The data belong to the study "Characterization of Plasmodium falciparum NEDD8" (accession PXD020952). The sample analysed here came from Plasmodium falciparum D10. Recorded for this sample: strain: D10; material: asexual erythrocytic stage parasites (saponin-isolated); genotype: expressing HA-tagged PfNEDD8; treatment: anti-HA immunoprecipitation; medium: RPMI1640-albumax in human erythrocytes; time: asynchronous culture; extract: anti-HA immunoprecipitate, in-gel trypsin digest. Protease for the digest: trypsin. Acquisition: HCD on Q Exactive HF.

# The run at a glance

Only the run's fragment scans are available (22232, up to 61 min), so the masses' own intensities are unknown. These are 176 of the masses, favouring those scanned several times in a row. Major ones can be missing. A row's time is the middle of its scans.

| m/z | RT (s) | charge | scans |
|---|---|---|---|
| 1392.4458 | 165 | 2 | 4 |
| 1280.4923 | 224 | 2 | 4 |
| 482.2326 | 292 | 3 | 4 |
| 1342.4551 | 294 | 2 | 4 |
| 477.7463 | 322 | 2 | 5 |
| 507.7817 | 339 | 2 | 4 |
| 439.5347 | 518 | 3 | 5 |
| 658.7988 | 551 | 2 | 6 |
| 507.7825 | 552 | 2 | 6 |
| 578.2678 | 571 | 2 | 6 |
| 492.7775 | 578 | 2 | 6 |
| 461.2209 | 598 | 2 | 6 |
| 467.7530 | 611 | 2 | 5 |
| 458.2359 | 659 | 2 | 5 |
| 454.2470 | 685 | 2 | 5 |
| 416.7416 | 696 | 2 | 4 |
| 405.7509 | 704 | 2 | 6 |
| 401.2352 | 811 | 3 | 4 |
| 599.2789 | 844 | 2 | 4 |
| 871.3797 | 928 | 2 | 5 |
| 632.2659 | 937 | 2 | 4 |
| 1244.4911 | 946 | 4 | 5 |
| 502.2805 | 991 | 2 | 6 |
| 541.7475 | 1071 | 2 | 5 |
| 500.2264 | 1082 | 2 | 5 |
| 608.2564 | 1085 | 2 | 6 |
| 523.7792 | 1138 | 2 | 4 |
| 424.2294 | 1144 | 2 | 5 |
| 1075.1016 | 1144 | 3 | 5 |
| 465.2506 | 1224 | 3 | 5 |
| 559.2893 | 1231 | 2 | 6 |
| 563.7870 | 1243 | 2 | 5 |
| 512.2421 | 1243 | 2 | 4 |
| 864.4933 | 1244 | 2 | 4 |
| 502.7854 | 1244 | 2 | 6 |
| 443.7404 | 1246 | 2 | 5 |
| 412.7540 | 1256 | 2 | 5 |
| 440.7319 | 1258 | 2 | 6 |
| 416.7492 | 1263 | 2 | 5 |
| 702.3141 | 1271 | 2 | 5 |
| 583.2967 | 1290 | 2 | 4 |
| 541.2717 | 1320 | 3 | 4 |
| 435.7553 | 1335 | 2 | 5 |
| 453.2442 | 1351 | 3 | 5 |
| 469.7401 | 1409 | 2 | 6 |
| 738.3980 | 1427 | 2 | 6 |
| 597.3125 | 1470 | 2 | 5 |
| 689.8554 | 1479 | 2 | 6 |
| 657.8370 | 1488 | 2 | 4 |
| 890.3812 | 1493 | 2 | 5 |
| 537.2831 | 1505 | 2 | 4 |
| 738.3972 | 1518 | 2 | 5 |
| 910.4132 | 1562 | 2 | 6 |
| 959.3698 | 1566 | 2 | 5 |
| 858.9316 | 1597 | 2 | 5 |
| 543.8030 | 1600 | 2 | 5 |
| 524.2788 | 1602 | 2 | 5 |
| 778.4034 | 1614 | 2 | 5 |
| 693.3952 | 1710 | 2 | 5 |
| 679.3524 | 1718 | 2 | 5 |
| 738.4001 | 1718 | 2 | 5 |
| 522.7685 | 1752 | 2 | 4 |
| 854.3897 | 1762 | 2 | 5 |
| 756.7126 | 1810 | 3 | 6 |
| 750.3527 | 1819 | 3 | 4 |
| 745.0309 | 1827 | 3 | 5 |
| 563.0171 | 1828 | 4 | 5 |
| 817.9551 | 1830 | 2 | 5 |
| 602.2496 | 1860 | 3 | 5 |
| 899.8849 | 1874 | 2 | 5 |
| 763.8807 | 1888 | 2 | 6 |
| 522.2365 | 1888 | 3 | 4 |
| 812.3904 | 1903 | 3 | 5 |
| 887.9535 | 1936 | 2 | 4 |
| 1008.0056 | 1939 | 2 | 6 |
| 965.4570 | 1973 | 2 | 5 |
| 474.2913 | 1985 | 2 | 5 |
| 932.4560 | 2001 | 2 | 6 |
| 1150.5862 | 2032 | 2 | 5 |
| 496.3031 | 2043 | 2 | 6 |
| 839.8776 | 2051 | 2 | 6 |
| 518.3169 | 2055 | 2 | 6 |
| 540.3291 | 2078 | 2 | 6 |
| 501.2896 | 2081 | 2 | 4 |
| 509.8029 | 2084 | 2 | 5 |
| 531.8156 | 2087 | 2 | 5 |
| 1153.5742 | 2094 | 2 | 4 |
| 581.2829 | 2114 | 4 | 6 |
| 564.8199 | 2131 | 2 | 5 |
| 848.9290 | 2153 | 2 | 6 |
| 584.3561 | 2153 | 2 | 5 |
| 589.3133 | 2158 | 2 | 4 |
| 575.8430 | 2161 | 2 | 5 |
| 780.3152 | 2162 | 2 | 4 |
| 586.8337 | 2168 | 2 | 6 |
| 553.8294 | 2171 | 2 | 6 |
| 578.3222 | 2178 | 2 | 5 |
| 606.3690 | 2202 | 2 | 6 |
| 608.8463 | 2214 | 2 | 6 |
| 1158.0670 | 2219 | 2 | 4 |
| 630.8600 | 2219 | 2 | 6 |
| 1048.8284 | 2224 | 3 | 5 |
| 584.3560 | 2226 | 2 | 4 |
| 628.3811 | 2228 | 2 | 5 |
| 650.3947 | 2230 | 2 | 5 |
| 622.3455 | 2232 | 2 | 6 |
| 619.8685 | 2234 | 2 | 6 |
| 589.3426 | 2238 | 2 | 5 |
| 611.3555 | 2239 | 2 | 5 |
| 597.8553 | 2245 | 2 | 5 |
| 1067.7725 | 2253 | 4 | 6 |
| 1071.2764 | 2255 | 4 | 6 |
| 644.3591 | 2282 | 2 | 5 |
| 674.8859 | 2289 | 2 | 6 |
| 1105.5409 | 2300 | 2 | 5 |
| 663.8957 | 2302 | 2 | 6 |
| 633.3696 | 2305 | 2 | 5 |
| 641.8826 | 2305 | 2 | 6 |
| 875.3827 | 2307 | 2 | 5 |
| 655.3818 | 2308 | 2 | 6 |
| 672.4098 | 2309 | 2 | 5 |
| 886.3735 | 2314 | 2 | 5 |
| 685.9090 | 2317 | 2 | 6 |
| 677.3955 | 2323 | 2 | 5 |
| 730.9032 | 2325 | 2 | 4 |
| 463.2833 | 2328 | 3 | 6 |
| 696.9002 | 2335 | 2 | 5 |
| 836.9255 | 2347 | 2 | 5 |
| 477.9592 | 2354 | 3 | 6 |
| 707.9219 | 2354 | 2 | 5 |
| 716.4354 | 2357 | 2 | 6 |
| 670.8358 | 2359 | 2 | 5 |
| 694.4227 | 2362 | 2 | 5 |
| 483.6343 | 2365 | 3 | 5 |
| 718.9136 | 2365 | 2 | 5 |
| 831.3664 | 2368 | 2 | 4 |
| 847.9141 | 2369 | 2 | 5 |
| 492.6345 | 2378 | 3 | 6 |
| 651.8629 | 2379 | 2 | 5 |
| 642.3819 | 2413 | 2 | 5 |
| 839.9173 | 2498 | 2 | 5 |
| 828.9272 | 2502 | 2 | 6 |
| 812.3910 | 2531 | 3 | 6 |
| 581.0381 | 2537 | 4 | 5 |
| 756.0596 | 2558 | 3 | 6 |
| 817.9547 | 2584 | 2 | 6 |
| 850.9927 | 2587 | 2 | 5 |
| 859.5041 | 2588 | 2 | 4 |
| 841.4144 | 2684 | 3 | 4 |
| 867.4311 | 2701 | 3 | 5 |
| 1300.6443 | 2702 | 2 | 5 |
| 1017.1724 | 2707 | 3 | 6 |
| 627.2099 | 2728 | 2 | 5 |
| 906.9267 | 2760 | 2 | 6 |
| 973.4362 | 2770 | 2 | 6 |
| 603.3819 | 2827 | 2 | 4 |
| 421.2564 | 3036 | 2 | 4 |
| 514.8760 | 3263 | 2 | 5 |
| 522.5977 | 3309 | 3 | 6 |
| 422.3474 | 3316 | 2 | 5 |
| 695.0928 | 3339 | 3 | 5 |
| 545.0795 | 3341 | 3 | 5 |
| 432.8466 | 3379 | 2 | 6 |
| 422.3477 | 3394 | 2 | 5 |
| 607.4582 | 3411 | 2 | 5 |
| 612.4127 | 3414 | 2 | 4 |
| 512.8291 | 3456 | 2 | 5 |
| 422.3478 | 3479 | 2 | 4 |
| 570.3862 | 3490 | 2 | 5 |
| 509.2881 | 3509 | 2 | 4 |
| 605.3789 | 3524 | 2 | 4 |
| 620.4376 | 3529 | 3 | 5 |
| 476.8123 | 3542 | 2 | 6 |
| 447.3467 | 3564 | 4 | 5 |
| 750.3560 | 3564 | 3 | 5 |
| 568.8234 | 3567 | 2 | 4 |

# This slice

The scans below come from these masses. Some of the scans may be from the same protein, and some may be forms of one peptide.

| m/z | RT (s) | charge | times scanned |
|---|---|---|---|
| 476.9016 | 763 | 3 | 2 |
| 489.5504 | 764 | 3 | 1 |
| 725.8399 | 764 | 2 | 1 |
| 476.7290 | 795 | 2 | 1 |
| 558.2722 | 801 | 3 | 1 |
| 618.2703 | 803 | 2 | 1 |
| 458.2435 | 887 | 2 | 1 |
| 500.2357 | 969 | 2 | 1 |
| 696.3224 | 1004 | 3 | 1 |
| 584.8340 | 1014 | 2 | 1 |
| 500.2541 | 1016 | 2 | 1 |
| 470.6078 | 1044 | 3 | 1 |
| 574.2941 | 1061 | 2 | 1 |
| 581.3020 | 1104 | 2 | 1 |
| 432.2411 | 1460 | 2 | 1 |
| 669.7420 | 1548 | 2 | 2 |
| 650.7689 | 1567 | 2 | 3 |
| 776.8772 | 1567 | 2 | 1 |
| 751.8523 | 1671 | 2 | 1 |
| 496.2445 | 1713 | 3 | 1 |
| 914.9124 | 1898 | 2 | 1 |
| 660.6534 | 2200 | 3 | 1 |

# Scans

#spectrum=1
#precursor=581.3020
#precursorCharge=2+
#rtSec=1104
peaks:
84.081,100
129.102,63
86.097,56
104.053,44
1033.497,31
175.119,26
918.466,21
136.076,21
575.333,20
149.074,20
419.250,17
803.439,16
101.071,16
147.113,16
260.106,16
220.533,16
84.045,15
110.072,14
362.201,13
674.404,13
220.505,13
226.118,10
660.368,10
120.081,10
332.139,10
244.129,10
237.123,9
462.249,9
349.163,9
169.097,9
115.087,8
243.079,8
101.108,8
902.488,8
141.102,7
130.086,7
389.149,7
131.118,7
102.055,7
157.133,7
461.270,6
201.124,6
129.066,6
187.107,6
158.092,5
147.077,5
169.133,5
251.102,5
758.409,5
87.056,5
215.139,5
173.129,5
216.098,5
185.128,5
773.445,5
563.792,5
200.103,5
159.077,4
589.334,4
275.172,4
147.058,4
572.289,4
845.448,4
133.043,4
Matched peaks:
175.119: y1 +R
349.163: y2 +C[Propionamide]
462.249: y3 +I
575.333: y4 +L
674.404: y5 +V
803.439: y6 +E
918.466: y7 +D
1033.497: y8 +D
244.129: b2 +KD
158.092: y1-NH3
332.139: y2-NH3
226.118: b2-H2O
101.108: a1
572.289: prec-H2O²⁺
84.045: E-H2O immonium
84.081: K-NH3 immonium
86.097: L/I immonium
102.055: E immonium
Candidate peptides: {"KDDEVLIC[Propionamide]R": 0.90}
Source protein: 60S ribosomal protein L26, putative (PF3D7_0312800, O77364)

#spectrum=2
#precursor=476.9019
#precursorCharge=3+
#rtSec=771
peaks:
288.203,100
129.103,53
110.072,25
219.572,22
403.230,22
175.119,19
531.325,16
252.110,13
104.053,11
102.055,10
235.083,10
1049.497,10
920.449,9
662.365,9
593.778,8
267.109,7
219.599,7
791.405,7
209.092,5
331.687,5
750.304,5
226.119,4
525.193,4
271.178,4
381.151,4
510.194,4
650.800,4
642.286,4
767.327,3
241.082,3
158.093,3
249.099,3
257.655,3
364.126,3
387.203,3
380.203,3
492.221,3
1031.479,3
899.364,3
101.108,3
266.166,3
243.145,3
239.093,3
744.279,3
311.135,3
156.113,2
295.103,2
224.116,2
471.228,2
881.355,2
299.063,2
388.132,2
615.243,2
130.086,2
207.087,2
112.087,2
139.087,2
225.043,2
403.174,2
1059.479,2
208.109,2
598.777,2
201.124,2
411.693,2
Matched peaks:
175.119: y1 +R
288.203: y2 +L
403.230: y3 +D
531.325: y4 +K
266.166: y4²⁺
662.365: y5 +M
331.687: y5²⁺
791.405: y6 +E
920.449: y7 +E
1049.497: y8 +E
593.778: y9²⁺ +H
650.800: y10²⁺ +N
243.145: b2 +KN
380.203: b3 +H
767.327: b6 +EEE
158.093: y1-NH3
271.178: y2-NH3
257.655: y4-NH3²⁺
387.203: y6-H2O²⁺
1031.479: y8-H2O
642.286: y10-NH3²⁺
226.119: b2-NH3
492.221: b4-NH3
311.135: b5-NH3²⁺
750.304: b6-NH3
101.108: a1
471.228: prec-NH3³⁺
224.116: internal NH-CO
249.099: internal HE-H2O
252.110: internal NH
267.109: internal HE
381.151: internal NHE
388.132: internal EEE
510.194: internal NHEE
525.193: internal HEEE
102.055: E immonium
104.053: M immonium
110.072: H immonium
112.087: R-NH3 immonium
Candidate peptides: {"KNHEEEMKDLR": 0.99}

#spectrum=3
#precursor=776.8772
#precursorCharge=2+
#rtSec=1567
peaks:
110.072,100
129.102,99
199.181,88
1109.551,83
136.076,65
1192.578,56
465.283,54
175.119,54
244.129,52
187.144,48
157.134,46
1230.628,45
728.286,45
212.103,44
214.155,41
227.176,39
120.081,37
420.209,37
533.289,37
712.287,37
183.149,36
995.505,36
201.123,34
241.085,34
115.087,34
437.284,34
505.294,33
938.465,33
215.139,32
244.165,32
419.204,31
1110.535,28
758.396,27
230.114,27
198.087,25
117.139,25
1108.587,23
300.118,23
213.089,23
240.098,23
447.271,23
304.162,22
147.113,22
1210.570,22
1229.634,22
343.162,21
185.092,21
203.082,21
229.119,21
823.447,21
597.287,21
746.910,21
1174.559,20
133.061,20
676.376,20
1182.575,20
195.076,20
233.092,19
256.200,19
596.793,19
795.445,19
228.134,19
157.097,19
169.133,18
Matched peaks: -
Candidate peptides: not identified

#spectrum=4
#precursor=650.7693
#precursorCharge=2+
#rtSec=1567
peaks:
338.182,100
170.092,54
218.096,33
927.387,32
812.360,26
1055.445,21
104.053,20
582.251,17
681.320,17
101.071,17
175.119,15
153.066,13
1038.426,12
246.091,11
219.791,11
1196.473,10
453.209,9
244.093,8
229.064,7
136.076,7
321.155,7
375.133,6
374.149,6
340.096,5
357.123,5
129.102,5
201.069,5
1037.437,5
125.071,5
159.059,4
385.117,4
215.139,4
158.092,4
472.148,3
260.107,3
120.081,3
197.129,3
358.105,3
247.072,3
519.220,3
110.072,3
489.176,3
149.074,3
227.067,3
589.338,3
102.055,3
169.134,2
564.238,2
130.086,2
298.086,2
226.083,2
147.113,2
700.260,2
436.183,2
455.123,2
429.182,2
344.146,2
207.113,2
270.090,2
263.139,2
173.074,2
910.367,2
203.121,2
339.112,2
Matched peaks:
175.119: y1 +R
338.182: y2 +Y
453.209: y3 +D
582.251: y4 +E
681.320: y5 +V
812.360: y6 +M
927.387: y7 +D
1055.445: y8 +Q
246.091: b2 +NM
374.149: b3 +Q
489.176: b4 +D
158.092: y1-NH3
321.155: y2-NH3
436.183: y3-NH3
564.238: y4-H2O
910.367: y7-NH3
1037.437: y8-H2O
1038.426: y8-NH3
519.220: y8-H2O²⁺
229.064: b2-NH3
357.123: b3-NH3
472.148: b4-NH3
218.096: a2
244.093: internal QD
247.072: internal DM
260.107: internal MQ
344.146: internal VED
375.133: internal MQD
101.071: Q immonium
102.055: E immonium
104.053: M immonium
136.076: Y immonium
Candidate peptides: {"NMQDMVEDYR": 0.99}

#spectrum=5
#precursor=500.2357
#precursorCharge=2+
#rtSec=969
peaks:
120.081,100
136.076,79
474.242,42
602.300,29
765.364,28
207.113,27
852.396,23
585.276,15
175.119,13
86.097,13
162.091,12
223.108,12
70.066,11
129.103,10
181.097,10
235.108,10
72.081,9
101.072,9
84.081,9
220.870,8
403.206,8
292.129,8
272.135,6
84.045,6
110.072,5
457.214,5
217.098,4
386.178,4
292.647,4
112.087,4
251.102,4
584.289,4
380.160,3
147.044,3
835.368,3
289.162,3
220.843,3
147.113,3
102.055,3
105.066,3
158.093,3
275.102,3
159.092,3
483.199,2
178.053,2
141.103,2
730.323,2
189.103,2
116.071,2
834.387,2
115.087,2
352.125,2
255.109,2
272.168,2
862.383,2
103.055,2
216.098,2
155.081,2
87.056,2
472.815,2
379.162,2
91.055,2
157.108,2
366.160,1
Matched peaks:
175.119: y1 +R
289.162: y2 +N
403.206: y3 +N
474.242: y4 +A
602.300: y5 +Q
765.364: y6 +Y
852.396: y7 +S
235.108: b2 +FS
157.108: y1-H2O
158.093: y1-NH3
272.135: y2-NH3
386.178: y3-NH3
457.214: y4-NH3
585.276: y5-NH3
834.387: y7-H2O
835.368: y7-NH3
217.098: b2-H2O
380.160: b3-H2O
207.113: a2
223.108: internal SY-CO
251.102: internal SY
292.129: internal YQ
379.162: internal SYQ
84.045: Q-NH3 immonium
87.056: N immonium
101.072: Q immonium
112.087: R-NH3 immonium
120.081: F immonium
136.076: Y immonium
Candidate peptides: {"FSYQANNR": 0.99}
Source protein: FoP domain-containing protein, putative (PF3D7_0519700, C0H4F1)

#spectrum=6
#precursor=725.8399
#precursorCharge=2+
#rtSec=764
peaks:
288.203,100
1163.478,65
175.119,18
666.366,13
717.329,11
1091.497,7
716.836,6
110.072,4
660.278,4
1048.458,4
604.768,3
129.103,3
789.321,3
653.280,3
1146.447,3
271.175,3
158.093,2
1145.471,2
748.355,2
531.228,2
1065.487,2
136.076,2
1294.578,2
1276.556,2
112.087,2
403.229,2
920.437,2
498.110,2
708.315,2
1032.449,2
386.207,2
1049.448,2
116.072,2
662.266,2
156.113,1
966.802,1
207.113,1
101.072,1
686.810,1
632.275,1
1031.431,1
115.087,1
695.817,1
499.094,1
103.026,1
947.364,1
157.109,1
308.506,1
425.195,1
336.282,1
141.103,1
Against scan 2, the neutral mass is about 21.98 Da heavier. Shared peaks include scan 2's y1, y2, y3 and y7. Moved by the same mass, divided by the ion's charge: that scan's b6 to 789.321, y9²⁺ to 604.768.
Matched peaks:
175.119: y1 +R
288.203: y2 +L
403.229: y3 +D
920.437: y7
604.768: y9²⁺ +HE[Cation:Na]
531.228: b4
660.278: b5 +E
789.321: b6 +E
1048.458: b8 +MK
1163.478: b9 +D
1276.556: b10 +L
157.109: y1-H2O
158.093: y1-NH3
271.175: y2-NH3
386.207: y3-NH3
653.280: y10-NH3²⁺
1031.431: b8-NH3
1145.471: b9-H2O
1146.447: b9-NH3
632.275: a5
716.836: prec-H2O²⁺
717.329: prec-NH3²⁺
110.072: H immonium
112.087: R-NH3 immonium
Candidate peptides: {"KNHEEEMKDLR plus a sodium ion in place of a proton (+21.982 Da), site not determined": 0.90}

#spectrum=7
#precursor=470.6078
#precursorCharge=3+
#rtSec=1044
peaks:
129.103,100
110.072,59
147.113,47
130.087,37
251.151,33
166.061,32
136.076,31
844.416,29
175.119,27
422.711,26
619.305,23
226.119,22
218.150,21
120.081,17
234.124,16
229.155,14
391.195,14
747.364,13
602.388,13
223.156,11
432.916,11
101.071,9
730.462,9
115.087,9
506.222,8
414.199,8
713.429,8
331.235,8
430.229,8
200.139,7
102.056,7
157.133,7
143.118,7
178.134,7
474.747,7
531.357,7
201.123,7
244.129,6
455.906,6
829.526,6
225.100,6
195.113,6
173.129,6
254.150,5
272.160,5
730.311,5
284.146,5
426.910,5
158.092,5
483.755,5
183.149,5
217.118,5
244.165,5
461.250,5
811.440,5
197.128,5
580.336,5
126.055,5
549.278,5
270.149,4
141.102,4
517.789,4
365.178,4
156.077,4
Matched peaks:
147.113: y1 +K
218.150: y2 +A
331.235: y3 +L
602.388: y6 +ASL
580.336: y11²⁺
432.916: y12³⁺ +H
251.151: b2 +IH
483.755: b9²⁺
129.103: y1-H2O
130.087: y1-NH3
200.139: y2-H2O
201.123: y2-NH3
474.747: b9-H2O²⁺
223.156: a2
254.150: internal ASL-H2O
272.160: internal ASL
430.229: internal SDKV
101.071: Q immonium
110.072: H immonium
Candidate peptides: {"IHSDKVQASLLAK": 0.99}
Source protein: Large ribosomal subunit protein uL4 (PF3D7_0507100, Q8I431)

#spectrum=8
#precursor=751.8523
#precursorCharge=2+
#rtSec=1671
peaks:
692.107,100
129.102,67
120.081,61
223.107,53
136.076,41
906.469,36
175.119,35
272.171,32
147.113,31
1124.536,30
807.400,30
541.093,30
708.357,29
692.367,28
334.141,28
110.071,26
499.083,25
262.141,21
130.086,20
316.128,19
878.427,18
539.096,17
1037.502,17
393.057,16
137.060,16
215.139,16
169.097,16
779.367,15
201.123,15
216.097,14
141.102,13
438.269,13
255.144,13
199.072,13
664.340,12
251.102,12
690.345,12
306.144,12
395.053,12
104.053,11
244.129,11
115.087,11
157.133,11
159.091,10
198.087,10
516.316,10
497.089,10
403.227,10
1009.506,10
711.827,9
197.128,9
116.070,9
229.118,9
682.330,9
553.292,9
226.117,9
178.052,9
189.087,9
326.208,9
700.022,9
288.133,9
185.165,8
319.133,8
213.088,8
Matched peaks:
175.119: y1 +R
272.171: y2 +P
692.367: y6
807.400: y7 +D
906.469: y8 +V
1037.502: y9 +M
1124.536: y10 +S
251.102: b2 +SY
255.144: y2-NH3
223.107: a2
104.053: M immonium
136.076: Y immonium
Candidate peptides: {"SYQSMVDTYGVPR": 0.99}
Source protein: V-type proton ATPase subunit a, putative (PF3D7_0806800, Q8IAQ8)

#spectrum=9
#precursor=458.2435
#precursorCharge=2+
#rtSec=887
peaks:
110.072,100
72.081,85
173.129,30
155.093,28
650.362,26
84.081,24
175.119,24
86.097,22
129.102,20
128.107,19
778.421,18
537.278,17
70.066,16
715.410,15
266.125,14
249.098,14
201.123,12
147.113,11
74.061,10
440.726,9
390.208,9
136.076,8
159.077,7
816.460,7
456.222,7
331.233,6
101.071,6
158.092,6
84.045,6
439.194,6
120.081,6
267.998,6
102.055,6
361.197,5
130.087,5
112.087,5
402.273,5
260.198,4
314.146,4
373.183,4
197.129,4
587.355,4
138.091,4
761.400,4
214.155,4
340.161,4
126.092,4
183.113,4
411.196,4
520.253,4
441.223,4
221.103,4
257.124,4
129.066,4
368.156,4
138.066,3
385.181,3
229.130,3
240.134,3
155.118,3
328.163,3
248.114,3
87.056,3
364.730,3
Matched peaks:
175.119: y1 +R
390.208: y4 +GSA
537.278: y5 +F
650.362: y6 +I
778.421: y7 +Q
266.125: b2 +HQ
158.092: y1-NH3
229.130: y2-NH3
373.183: y4-NH3
520.253: y5-NH3
761.400: y7-NH3
248.114: b2-H2O
249.098: b2-NH3
361.197: b3-H2O
84.045: Q-NH3 immonium
86.097: L/I immonium
101.071: Q immonium
110.072: H immonium
112.087: R-NH3 immonium
120.081: F immonium
Candidate peptides: {"HQIFGSAR": 0.99}
Source protein: 40S ribosomal protein S11, putative (PF3D7_0317600, O77381)

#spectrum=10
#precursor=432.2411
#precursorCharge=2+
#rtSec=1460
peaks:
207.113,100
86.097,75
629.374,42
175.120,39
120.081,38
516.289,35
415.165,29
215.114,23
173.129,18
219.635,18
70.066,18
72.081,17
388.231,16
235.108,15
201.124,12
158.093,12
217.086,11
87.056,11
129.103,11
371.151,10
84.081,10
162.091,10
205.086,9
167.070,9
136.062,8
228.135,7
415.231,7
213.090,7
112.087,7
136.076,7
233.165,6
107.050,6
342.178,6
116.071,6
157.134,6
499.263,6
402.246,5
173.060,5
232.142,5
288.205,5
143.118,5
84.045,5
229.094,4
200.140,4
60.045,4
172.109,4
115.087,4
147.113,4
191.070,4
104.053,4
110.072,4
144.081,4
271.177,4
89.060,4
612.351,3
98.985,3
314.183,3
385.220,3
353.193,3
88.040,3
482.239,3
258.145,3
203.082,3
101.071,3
Matched peaks:
175.120: y1 +R
288.205: y2 +L
402.246: y3 +N
516.289: y4 +N
629.374: y5 +I
235.108: b2 +SF
158.093: y1-NH3
271.177: y2-NH3
385.220: y3-NH3
499.263: y4-NH3
612.351: y5-NH3
60.045: a1
207.113: a2
200.140: internal IN-CO
228.135: internal IN
229.094: internal NN
342.178: internal INN
86.097: L/I immonium
87.056: N immonium
112.087: R-NH3 immonium
120.081: F immonium
Candidate peptides: {"SFINNLR": 0.99}

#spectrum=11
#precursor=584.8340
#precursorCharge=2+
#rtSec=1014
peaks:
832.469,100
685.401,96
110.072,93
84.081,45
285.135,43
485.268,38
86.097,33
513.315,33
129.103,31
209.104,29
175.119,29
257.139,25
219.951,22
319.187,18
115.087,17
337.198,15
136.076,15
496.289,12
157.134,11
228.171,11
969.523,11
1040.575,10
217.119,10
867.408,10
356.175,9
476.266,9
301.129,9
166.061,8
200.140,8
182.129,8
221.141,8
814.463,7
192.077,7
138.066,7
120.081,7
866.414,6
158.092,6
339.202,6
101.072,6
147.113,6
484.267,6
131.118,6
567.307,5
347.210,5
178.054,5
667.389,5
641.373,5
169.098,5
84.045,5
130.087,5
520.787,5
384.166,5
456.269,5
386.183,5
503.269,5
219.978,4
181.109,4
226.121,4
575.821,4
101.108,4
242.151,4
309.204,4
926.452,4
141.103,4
Matched peaks:
175.119: y1 +R
513.315: y5
685.401: y7 +TA
832.469: y8 +F
969.523: y9 +H
485.268: y9²⁺
1040.575: y10 +A
520.787: y10²⁺
200.140: b2 +KA
337.198: b3 +H
484.267: b4 +F
158.092: y1-NH3
496.289: y5-NH3
667.389: y7-H2O
814.463: y8-H2O
476.266: y9-H2O²⁺
182.129: b2-H2O
319.187: b3-H2O
567.307: b5-H2O
101.108: a1
309.204: a3
456.269: a4
141.103: internal AP-CO
169.098: internal AP
181.109: internal AH-CO
209.104: internal AH
226.121: internal PAG
242.151: internal AGL
257.139: internal HF-CO
285.135: internal HF
339.202: internal PAGL
356.175: internal AHF
386.183: internal HFT
84.081: K-NH3 immonium
86.097: L/I immonium
110.072: H immonium
120.081: F immonium
Candidate peptides: {"KAHFTAPAGLR": 0.99}
Source protein: 60S ribosomal protein L26, putative (PF3D7_0312800, O77364)

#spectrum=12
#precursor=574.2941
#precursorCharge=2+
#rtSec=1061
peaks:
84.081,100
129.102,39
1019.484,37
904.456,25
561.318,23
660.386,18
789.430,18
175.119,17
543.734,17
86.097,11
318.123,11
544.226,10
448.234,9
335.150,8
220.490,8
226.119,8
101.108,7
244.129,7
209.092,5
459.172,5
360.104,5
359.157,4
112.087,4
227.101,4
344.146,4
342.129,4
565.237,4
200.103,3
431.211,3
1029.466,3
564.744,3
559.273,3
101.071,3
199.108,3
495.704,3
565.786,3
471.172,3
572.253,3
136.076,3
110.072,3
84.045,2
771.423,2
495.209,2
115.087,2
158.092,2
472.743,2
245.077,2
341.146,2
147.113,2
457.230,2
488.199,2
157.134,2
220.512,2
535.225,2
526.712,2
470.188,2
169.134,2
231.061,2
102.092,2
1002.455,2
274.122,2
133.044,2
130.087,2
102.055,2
Compared with scan 1, this peptide measures about 14.02 Da lighter. The peaks in common include scan 1's b2 and y1. Moved by the same mass: scan 1's y2 to 335.150, y3 to 448.234, y4 to 561.318, y5 to 660.386, y6 to 789.430.
Matched peaks:
175.119: y1 +R
335.150: y2 +C[Carbamidomethyl]
448.234: y3 +I
561.318: y4 +L
660.386: y5 +V
789.430: y6 +E
904.456: y7 +D
1019.484: y8 +D
244.129: b2 +KD
359.157: b3 +D
488.199: b4 +E
158.092: y1-NH3
318.123: y2-NH3
431.211: y3-NH3
771.423: y6-H2O
1002.455: y8-NH3
226.119: b2-H2O
227.101: b2-NH3
341.146: b3-H2O
342.129: b3-NH3
470.188: b4-H2O
471.172: b4-NH3
101.108: a1
231.061: internal DD
245.077: internal DE
274.122: internal IC[Carbamidomethyl]
344.146: internal DEV
360.104: internal DDE
457.230: internal DEVL
459.172: internal DDEV
84.045: E-H2O immonium
84.081: K-NH3 immonium
86.097: L/I immonium
102.055: E immonium
112.087: R-NH3 immonium
133.044: C(cam) immonium
Candidate peptides: {"KDDEVLIC[Carbamidomethyl]R": 0.99}
Source protein: 60S ribosomal protein L26, putative (PF3D7_0312800, O77364)

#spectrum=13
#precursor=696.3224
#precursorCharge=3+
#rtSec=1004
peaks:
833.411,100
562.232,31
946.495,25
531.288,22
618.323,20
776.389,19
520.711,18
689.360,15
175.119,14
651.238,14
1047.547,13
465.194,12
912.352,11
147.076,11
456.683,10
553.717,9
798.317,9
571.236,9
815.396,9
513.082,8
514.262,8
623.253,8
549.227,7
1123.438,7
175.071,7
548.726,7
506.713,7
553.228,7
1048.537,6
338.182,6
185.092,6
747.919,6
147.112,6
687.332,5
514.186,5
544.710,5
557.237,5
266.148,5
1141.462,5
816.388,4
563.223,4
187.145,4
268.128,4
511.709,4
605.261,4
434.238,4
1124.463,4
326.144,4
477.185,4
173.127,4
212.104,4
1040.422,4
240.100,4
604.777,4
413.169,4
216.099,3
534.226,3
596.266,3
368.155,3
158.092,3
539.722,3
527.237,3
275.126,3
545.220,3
Matched peaks:
175.119: y1 +R
434.238: y4 +STA
531.288: y5 +P
266.148: y5²⁺
618.323: y6 +S
689.360: y7 +A
776.389: y8 +S
833.411: y9 +G
946.495: y10 +I
1047.547: y11 +T
175.071: b2 +SS
514.186: b5 +SDH
651.238: b6 +H
798.317: b7 +F
912.352: b8 +N
456.683: b8²⁺
1040.422: b9 +Q
520.711: b9²⁺
1141.462: b10 +T
571.236: b10²⁺
158.092: y1-NH3
514.262: y5-NH3
815.396: y9-H2O
816.388: y9-NH3
511.709: b9-H2O²⁺
1123.438: b10-H2O
562.232: b10-H2O²⁺
147.076: a2
623.253: a6
185.092: internal SP
216.099: internal GSA
275.126: internal HH
477.185: internal SDHH
527.237: internal HFNQ
Candidate peptides: {"SSSDHHFNQTIGSASPSTAR": 0.99}

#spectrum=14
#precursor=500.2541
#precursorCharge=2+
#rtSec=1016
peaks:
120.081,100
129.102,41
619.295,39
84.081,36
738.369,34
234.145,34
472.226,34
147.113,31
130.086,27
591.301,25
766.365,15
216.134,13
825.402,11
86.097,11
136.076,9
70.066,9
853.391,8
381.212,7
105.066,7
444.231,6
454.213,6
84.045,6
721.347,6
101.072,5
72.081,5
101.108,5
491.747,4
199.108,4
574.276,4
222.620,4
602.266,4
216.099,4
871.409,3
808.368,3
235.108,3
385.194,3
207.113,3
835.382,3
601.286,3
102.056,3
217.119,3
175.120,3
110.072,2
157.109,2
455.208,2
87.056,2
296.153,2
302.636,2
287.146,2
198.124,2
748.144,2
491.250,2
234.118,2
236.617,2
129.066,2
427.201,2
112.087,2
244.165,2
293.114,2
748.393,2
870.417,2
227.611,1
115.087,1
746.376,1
Matched peaks:
147.113: y1 +K
234.145: y2 +S
381.212: y3 +F
385.194: b4
472.226: b5 +S
236.617: b5²⁺
619.295: b6 +F
766.365: b7 +F
853.391: b8 +S
427.201: b8²⁺
129.102: y1-H2O
130.086: y1-NH3
216.134: y2-H2O
217.119: y2-NH3
454.213: b5-H2O
227.611: b5-H2O²⁺
601.286: b6-H2O
602.266: b6-NH3
835.382: b8-H2O
444.231: a5
591.301: a6
738.369: a7
825.402: a8
491.250: prec-H2O²⁺
207.113: internal SF-CO
235.108: internal SF
84.081: K-NH3 immonium
87.056: N immonium
101.108: K immonium
112.087: R-NH3 immonium
120.081: F immonium
Candidate peptides: {"RGGNSFFSK": 0.99}
Source protein: FoP domain-containing protein, putative (PF3D7_0519700, C0H4F1)

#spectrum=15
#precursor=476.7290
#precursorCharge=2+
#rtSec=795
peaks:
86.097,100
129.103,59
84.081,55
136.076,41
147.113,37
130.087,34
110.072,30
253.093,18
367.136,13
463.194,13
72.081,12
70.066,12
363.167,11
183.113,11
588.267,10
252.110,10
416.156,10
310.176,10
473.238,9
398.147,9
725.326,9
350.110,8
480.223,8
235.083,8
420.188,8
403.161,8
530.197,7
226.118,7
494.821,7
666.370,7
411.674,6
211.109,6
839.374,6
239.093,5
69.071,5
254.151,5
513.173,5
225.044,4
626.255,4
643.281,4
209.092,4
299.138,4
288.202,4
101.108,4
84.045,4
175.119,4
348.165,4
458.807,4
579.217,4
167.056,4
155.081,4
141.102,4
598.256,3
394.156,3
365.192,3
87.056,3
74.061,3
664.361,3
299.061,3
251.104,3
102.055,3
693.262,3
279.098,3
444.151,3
Matched peaks:
147.113: y1 +K
310.176: y2 +Y
473.238: y3 +Y
588.267: y4 +D
725.326: y5 +H
363.167: y5²⁺
839.374: y6 +N
420.188: y6²⁺
365.192: b3 +INH
480.223: b4 +D
643.281: b5 +Y
129.103: y1-H2O
130.087: y1-NH3
411.674: y6-NH3²⁺
211.109: b2-NH3
348.165: b3-NH3
463.194: b4-NH3
626.255: b5-NH3
251.104: internal DY-CO
252.110: internal NH
253.093: internal HD
279.098: internal DY
367.136: internal NHD
416.156: internal HDY
530.197: internal NHDY
579.217: internal HDYY
84.081: K-NH3 immonium
86.097: L/I immonium
87.056: N immonium
101.108: K immonium
110.072: H immonium
136.076: Y immonium
Candidate peptides: {"INHDYYK": 0.99}
Source protein: Large ribosomal subunit protein uL4 (PF3D7_0507100, Q8I431)

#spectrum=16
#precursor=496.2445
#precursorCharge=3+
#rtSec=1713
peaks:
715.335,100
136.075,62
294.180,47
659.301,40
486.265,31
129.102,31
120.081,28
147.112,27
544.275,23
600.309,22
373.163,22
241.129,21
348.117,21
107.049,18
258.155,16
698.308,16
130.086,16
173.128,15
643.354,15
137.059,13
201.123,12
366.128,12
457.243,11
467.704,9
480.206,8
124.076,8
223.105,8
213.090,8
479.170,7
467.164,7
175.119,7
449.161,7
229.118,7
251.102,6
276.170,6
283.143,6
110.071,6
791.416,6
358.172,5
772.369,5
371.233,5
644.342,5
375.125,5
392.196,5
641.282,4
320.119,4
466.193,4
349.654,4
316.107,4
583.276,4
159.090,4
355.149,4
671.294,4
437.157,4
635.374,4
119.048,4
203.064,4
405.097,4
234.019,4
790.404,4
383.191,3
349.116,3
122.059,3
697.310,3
Matched peaks:
147.112: y1 +K
294.180: y2 +F
457.243: y3 +Y
544.275: y4 +S
659.301: y5 +D
258.155: b2 +TR
486.265: b4 +LD
600.309: b5 +N
715.335: b6 +D
358.172: b6²⁺
129.102: y1-H2O
130.086: y1-NH3
276.170: y2-H2O
241.129: b2-NH3
583.276: b5-NH3
698.308: b6-NH3
349.654: b6-NH3²⁺
201.123: internal LD-CO
203.064: internal DS
223.105: internal SY-CO
229.118: internal LD
251.102: internal SY
348.117: internal DSY-H2O
366.128: internal DSY
120.081: F immonium
136.075: Y immonium
Candidate peptides: {"TRLDNDLDSYFK": 0.99}
Source protein: FoP domain-containing protein, putative (PF3D7_0519700, C0H4F1)

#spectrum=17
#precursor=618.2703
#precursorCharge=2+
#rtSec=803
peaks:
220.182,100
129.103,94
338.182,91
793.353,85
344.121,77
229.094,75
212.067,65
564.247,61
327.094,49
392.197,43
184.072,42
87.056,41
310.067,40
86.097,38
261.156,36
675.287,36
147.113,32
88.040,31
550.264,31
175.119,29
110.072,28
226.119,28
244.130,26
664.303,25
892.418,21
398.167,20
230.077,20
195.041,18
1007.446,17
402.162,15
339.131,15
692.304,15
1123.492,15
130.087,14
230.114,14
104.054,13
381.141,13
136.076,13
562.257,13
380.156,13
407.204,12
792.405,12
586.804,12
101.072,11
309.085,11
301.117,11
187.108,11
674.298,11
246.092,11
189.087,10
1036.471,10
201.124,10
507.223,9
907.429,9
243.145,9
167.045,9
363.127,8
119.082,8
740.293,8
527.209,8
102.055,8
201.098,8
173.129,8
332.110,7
Matched peaks:
147.113: y1 +K
261.156: y2 +N
392.197: y3 +M
507.223: y4 +D
564.247: y5 +G
692.304: y6 +Q
793.353: y7 +T
892.418: y8 +V
1007.446: y9 +D
229.094: b2 +NN
344.121: b3 +D
129.103: y1-H2O
130.087: y1-NH3
243.145: y2-H2O
244.130: y2-NH3
674.298: y6-H2O
212.067: b2-NH3
327.094: b3-NH3
527.209: b5-NH3
87.056: a1
201.098: a2
173.129: internal VT-CO
201.124: internal VT
230.077: internal ND
230.114: internal TQ
246.092: internal MN
301.117: internal QGD
402.162: internal TQGD
88.040: D immonium
101.072: Q immonium
104.054: M immonium
Candidate peptides: {"NNDVTQGDMNK": 0.99}
Source protein: FoP domain-containing protein, putative (PF3D7_0519700, C0H4F1)

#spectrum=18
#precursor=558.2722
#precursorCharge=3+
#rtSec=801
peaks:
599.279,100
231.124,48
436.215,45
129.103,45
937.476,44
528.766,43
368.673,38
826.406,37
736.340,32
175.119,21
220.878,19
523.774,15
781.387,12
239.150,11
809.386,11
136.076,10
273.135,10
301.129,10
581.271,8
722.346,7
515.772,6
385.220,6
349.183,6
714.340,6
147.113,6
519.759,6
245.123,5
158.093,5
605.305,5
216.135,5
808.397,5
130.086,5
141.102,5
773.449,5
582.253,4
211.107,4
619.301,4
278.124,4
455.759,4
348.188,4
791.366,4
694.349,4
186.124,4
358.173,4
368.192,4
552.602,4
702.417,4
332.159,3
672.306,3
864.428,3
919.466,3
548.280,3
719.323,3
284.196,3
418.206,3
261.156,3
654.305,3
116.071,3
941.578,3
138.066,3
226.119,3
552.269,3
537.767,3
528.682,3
Matched peaks:
175.119: y1 +R
349.183: y3 +SS
436.215: y4 +S
599.279: y5 +Y
736.340: y6 +H
368.673: y6²⁺
864.428: y7 +K
519.759: y9²⁺ +SS
385.220: b3 +[Acetyl]-SVR
548.280: b4 +Y
722.346: b6 +SS
809.386: b7 +S
937.476: b8 +K
537.767: b9²⁺ +H
619.301: b10²⁺ +Y
158.093: y1-NH3
245.123: y2-NH3
332.159: y3-NH3
418.206: y4-H2O
581.271: y5-H2O
582.253: y5-NH3
714.340: y12-NH3²⁺
211.107: b2-H2O
368.192: b3-NH3
791.366: b7-H2O
919.466: b8-H2O
528.766: b9-H2O²⁺
654.305: b11-NH3²⁺
694.349: a6
781.387: a7
552.269: prec-H2O³⁺
552.602: prec-NH3³⁺
216.135: internal SK
273.135: internal HY-CO
301.129: internal HY
136.076: Y immonium
Candidate peptides: {"[Acetyl]-SVRYSSSKHYSSSR": 0.99}

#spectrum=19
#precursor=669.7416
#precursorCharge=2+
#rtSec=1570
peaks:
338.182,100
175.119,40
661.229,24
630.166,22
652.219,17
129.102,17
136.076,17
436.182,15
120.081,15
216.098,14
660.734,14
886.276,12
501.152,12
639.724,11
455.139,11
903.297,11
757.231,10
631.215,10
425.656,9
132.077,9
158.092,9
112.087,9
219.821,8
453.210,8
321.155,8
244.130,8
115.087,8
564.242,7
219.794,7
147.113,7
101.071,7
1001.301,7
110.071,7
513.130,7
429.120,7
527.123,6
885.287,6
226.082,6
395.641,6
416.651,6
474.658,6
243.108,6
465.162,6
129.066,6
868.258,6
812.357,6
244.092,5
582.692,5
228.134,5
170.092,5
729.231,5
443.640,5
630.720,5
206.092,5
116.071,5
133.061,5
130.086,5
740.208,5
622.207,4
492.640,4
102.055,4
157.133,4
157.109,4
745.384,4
Relative to scan 4, this peptide measures about 37.94 Da heavier. The peaks in common include that scan's y1, y2, y3 and y6. Shifted by that mass: that scan's b4 to 527.123.
Matched peaks:
175.119: y1 +R
338.182: y2 +Y
453.210: y3 +D
812.357: y6 +MVE
527.123: b4
757.231: b6 +MV
886.276: b7 +E
1001.301: b8 +D
157.109: y1-H2O
158.092: y1-NH3
321.155: y2-NH3
436.182: y3-NH3
564.242: y4-H2O
474.658: y7-NH3²⁺
740.208: b6-NH3
868.258: b7-H2O
660.734: prec-H2O²⁺
661.229: prec-NH3²⁺
513.130: internal D[Cation:Ca]MVE
101.071: Q immonium
102.055: E immonium
112.087: R-NH3 immonium
136.076: Y immonium
Candidate peptides: {"NMQDMVEDYR + a calcium ion in place of two protons (+37.947 Da) (site open)": 0.90}

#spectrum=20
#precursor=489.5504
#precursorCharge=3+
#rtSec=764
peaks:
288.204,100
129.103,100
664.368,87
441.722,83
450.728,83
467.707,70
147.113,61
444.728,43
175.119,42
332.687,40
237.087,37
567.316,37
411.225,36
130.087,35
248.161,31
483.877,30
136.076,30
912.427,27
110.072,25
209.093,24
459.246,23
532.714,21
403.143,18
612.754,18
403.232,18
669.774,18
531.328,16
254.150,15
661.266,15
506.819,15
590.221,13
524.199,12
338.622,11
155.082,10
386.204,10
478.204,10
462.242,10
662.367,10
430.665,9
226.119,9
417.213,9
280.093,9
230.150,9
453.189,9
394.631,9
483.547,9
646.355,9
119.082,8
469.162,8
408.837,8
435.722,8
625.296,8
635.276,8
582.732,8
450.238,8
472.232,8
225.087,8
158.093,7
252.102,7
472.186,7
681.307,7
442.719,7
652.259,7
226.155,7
Compared with scan 2, the neutral mass is about 37.95 Da heavier. The peaks in common include that scan's y1, y2, y3, y4 and y5. Moved by the same mass, divided by the ion's charge: that scan's y9²⁺ to 612.754, y10²⁺ to 669.774.
Matched peaks:
175.119: y1 +R
288.204: y2 +L
403.232: y3 +D
531.328: y4 +K
662.367: y5 +M
612.754: y9²⁺
408.837: y9³⁺
669.774: y10²⁺ +N
403.143: b6²⁺
532.714: b8²⁺ +MK
590.221: b9²⁺ +D
158.093: y1-NH3
386.204: y3-NH3
661.266: y10-NH3²⁺
226.119: b2-NH3
394.631: b6-NH3²⁺
524.199: b8-NH3²⁺
483.547: prec-H2O³⁺
483.877: prec-NH3³⁺
110.072: H immonium
Candidate peptides: {"KNHEEEMKDLR with a calcium ion in place of two protons (+37.947 Da); the site is not settled": 0.90}

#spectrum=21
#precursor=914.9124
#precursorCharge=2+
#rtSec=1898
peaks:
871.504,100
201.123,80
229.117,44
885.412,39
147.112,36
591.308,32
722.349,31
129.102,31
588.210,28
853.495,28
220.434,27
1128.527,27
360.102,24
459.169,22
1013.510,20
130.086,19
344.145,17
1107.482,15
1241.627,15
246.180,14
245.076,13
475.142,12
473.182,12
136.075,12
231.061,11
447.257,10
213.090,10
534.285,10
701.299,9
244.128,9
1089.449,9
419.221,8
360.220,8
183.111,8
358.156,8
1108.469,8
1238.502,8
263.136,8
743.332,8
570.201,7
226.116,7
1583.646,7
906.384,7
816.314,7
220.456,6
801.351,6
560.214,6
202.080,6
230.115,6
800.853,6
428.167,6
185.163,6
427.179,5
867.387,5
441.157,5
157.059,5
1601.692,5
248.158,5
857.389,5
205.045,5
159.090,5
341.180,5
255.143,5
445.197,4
Matched peaks:
147.112: y1 +K
246.180: y2 +V
360.220: y3 +N
447.257: y4 +S
534.285: y5 +S
591.308: y6 +G
722.349: y7 +M
885.412: y8 +Y
1013.510: y9 +K
1128.527: y10 +D
1241.627: y11 +L
800.853: y14²⁺ +DDE
857.389: y15²⁺ +L
229.117: b2 +DL
344.145: b3 +D
459.169: b4 +D
588.210: b5 +E
701.299: b6 +L
816.314: b7 +D
1107.482: b9 +KY
1238.502: b10 +M
1583.646: b14
129.102: y1-H2O
130.086: y1-NH3
867.387: y8-H2O
441.157: b4-H2O
570.201: b5-H2O
201.123: a2
560.214: a5
202.080: internal SN
231.061: internal DD
244.128: internal DK
245.076: internal DE
360.102: internal DDE
473.182: internal LDDE
136.075: Y immonium
801.351: y14²⁺+i
Candidate peptides: {"DLDDELDKYMGSSNVK": 0.99}
Source protein: FoP domain-containing protein, putative (PF3D7_0519700, C0H4F1)

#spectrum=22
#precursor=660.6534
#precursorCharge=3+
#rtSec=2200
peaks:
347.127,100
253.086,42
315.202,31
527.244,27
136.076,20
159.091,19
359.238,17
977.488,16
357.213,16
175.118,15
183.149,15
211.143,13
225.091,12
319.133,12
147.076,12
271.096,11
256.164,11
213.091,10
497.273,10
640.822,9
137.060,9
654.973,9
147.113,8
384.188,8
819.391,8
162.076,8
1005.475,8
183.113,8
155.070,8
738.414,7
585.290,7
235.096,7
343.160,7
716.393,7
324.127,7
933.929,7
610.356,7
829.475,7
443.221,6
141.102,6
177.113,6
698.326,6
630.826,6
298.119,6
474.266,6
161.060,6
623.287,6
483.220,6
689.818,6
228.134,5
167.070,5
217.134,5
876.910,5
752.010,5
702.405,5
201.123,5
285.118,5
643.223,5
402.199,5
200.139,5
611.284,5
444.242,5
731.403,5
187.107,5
Matched peaks:
175.118: y1 +R
359.238: y3 +LA
474.266: y4 +D
731.403: y6 +KE
698.326: y12²⁺
819.391: y14²⁺ +LE
876.910: y15²⁺ +D
933.929: y16²⁺ +N
228.134: b2 +LN
343.160: b3 +D
585.290: b5 +LE
689.818: y12-NH3²⁺
200.139: a2
654.973: prec-NH3³⁺
Candidate peptides: {"LNDLEDALQQAKEDLAR with a potassium ion in place of a proton (+37.956 Da) (unlocalised)": 0.90}

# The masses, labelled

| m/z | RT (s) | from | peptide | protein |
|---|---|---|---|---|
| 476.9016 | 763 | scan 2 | KNHEEEMKDLR | - |
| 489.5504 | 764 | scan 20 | KNHEEEMKDLR plus a calcium ion in place of two protons (+37.947 Da), site not determined | - |
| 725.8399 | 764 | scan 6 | KNHEEEMKDLR, carrying a sodium ion in place of a proton (+21.982 Da) at an undetermined site | - |
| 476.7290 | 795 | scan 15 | INHDYYK | Large ribosomal subunit protein uL4 (Q8I431) |
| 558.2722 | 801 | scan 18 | [Acetyl]-SVRYSSSKHYSSSR | - |
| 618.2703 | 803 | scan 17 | NNDVTQGDMNK | FoP domain-containing protein, putative (C0H4F1) |
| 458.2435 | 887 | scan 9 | HQIFGSAR | 40S ribosomal protein S11, putative (O77381) |
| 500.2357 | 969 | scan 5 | FSYQANNR | FoP domain-containing protein, putative (C0H4F1) |
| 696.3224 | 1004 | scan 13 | SSSDHHFNQTIGSASPSTAR | - |
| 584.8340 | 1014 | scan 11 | KAHFTAPAGLR | 60S ribosomal protein L26, putative (O77364) |
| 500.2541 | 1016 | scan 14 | RGGNSFFSK | FoP domain-containing protein, putative (C0H4F1) |
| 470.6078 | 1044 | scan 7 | IHSDKVQASLLAK | Large ribosomal subunit protein uL4 (Q8I431) |
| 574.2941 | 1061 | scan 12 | KDDEVLIC[Carbamidomethyl]R | 60S ribosomal protein L26, putative (O77364) |
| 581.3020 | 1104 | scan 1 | KDDEVLIC[Propionamide]R | 60S ribosomal protein L26, putative (O77364) |
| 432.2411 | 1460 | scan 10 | SFINNLR | - |
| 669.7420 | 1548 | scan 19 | NMQDMVEDYR + a calcium ion in place of two protons (+37.947 Da) (site open) | - |
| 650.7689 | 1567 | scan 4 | NMQDMVEDYR | - |
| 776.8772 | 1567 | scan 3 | not assigned | - |
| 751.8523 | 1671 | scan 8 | SYQSMVDTYGVPR | V-type proton ATPase subunit a, putative (Q8IAQ8) |
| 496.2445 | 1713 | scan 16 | TRLDNDLDSYFK | FoP domain-containing protein, putative (C0H4F1) |
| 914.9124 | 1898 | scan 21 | DLDDELDKYMGSSNVK | FoP domain-containing protein, putative (C0H4F1) |
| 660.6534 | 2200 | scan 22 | LNDLEDALQQAKEDLAR plus a potassium ion in place of a proton (+37.956 Da), site not determined | - |

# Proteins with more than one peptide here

- Scans 1, 11 and 12: 2 peptides of 60S ribosomal protein L26, putative (PF3D7_0312800, O77364). These scans cover residues 16-26 and 51-59 of its 126 residues.
- Scans 5, 14, 16, 17 and 21: 5 peptides of FoP domain-containing protein, putative (PF3D7_0519700, C0H4F1). These scans cover residues 28-35, 73-81 and 147-185 of its 192 residues.
- Scans 7 and 15: 2 peptides of Large ribosomal subunit protein uL4 (PF3D7_0507100, Q8I431). These scans cover residues 293-305 and 371-377 of its 411 residues.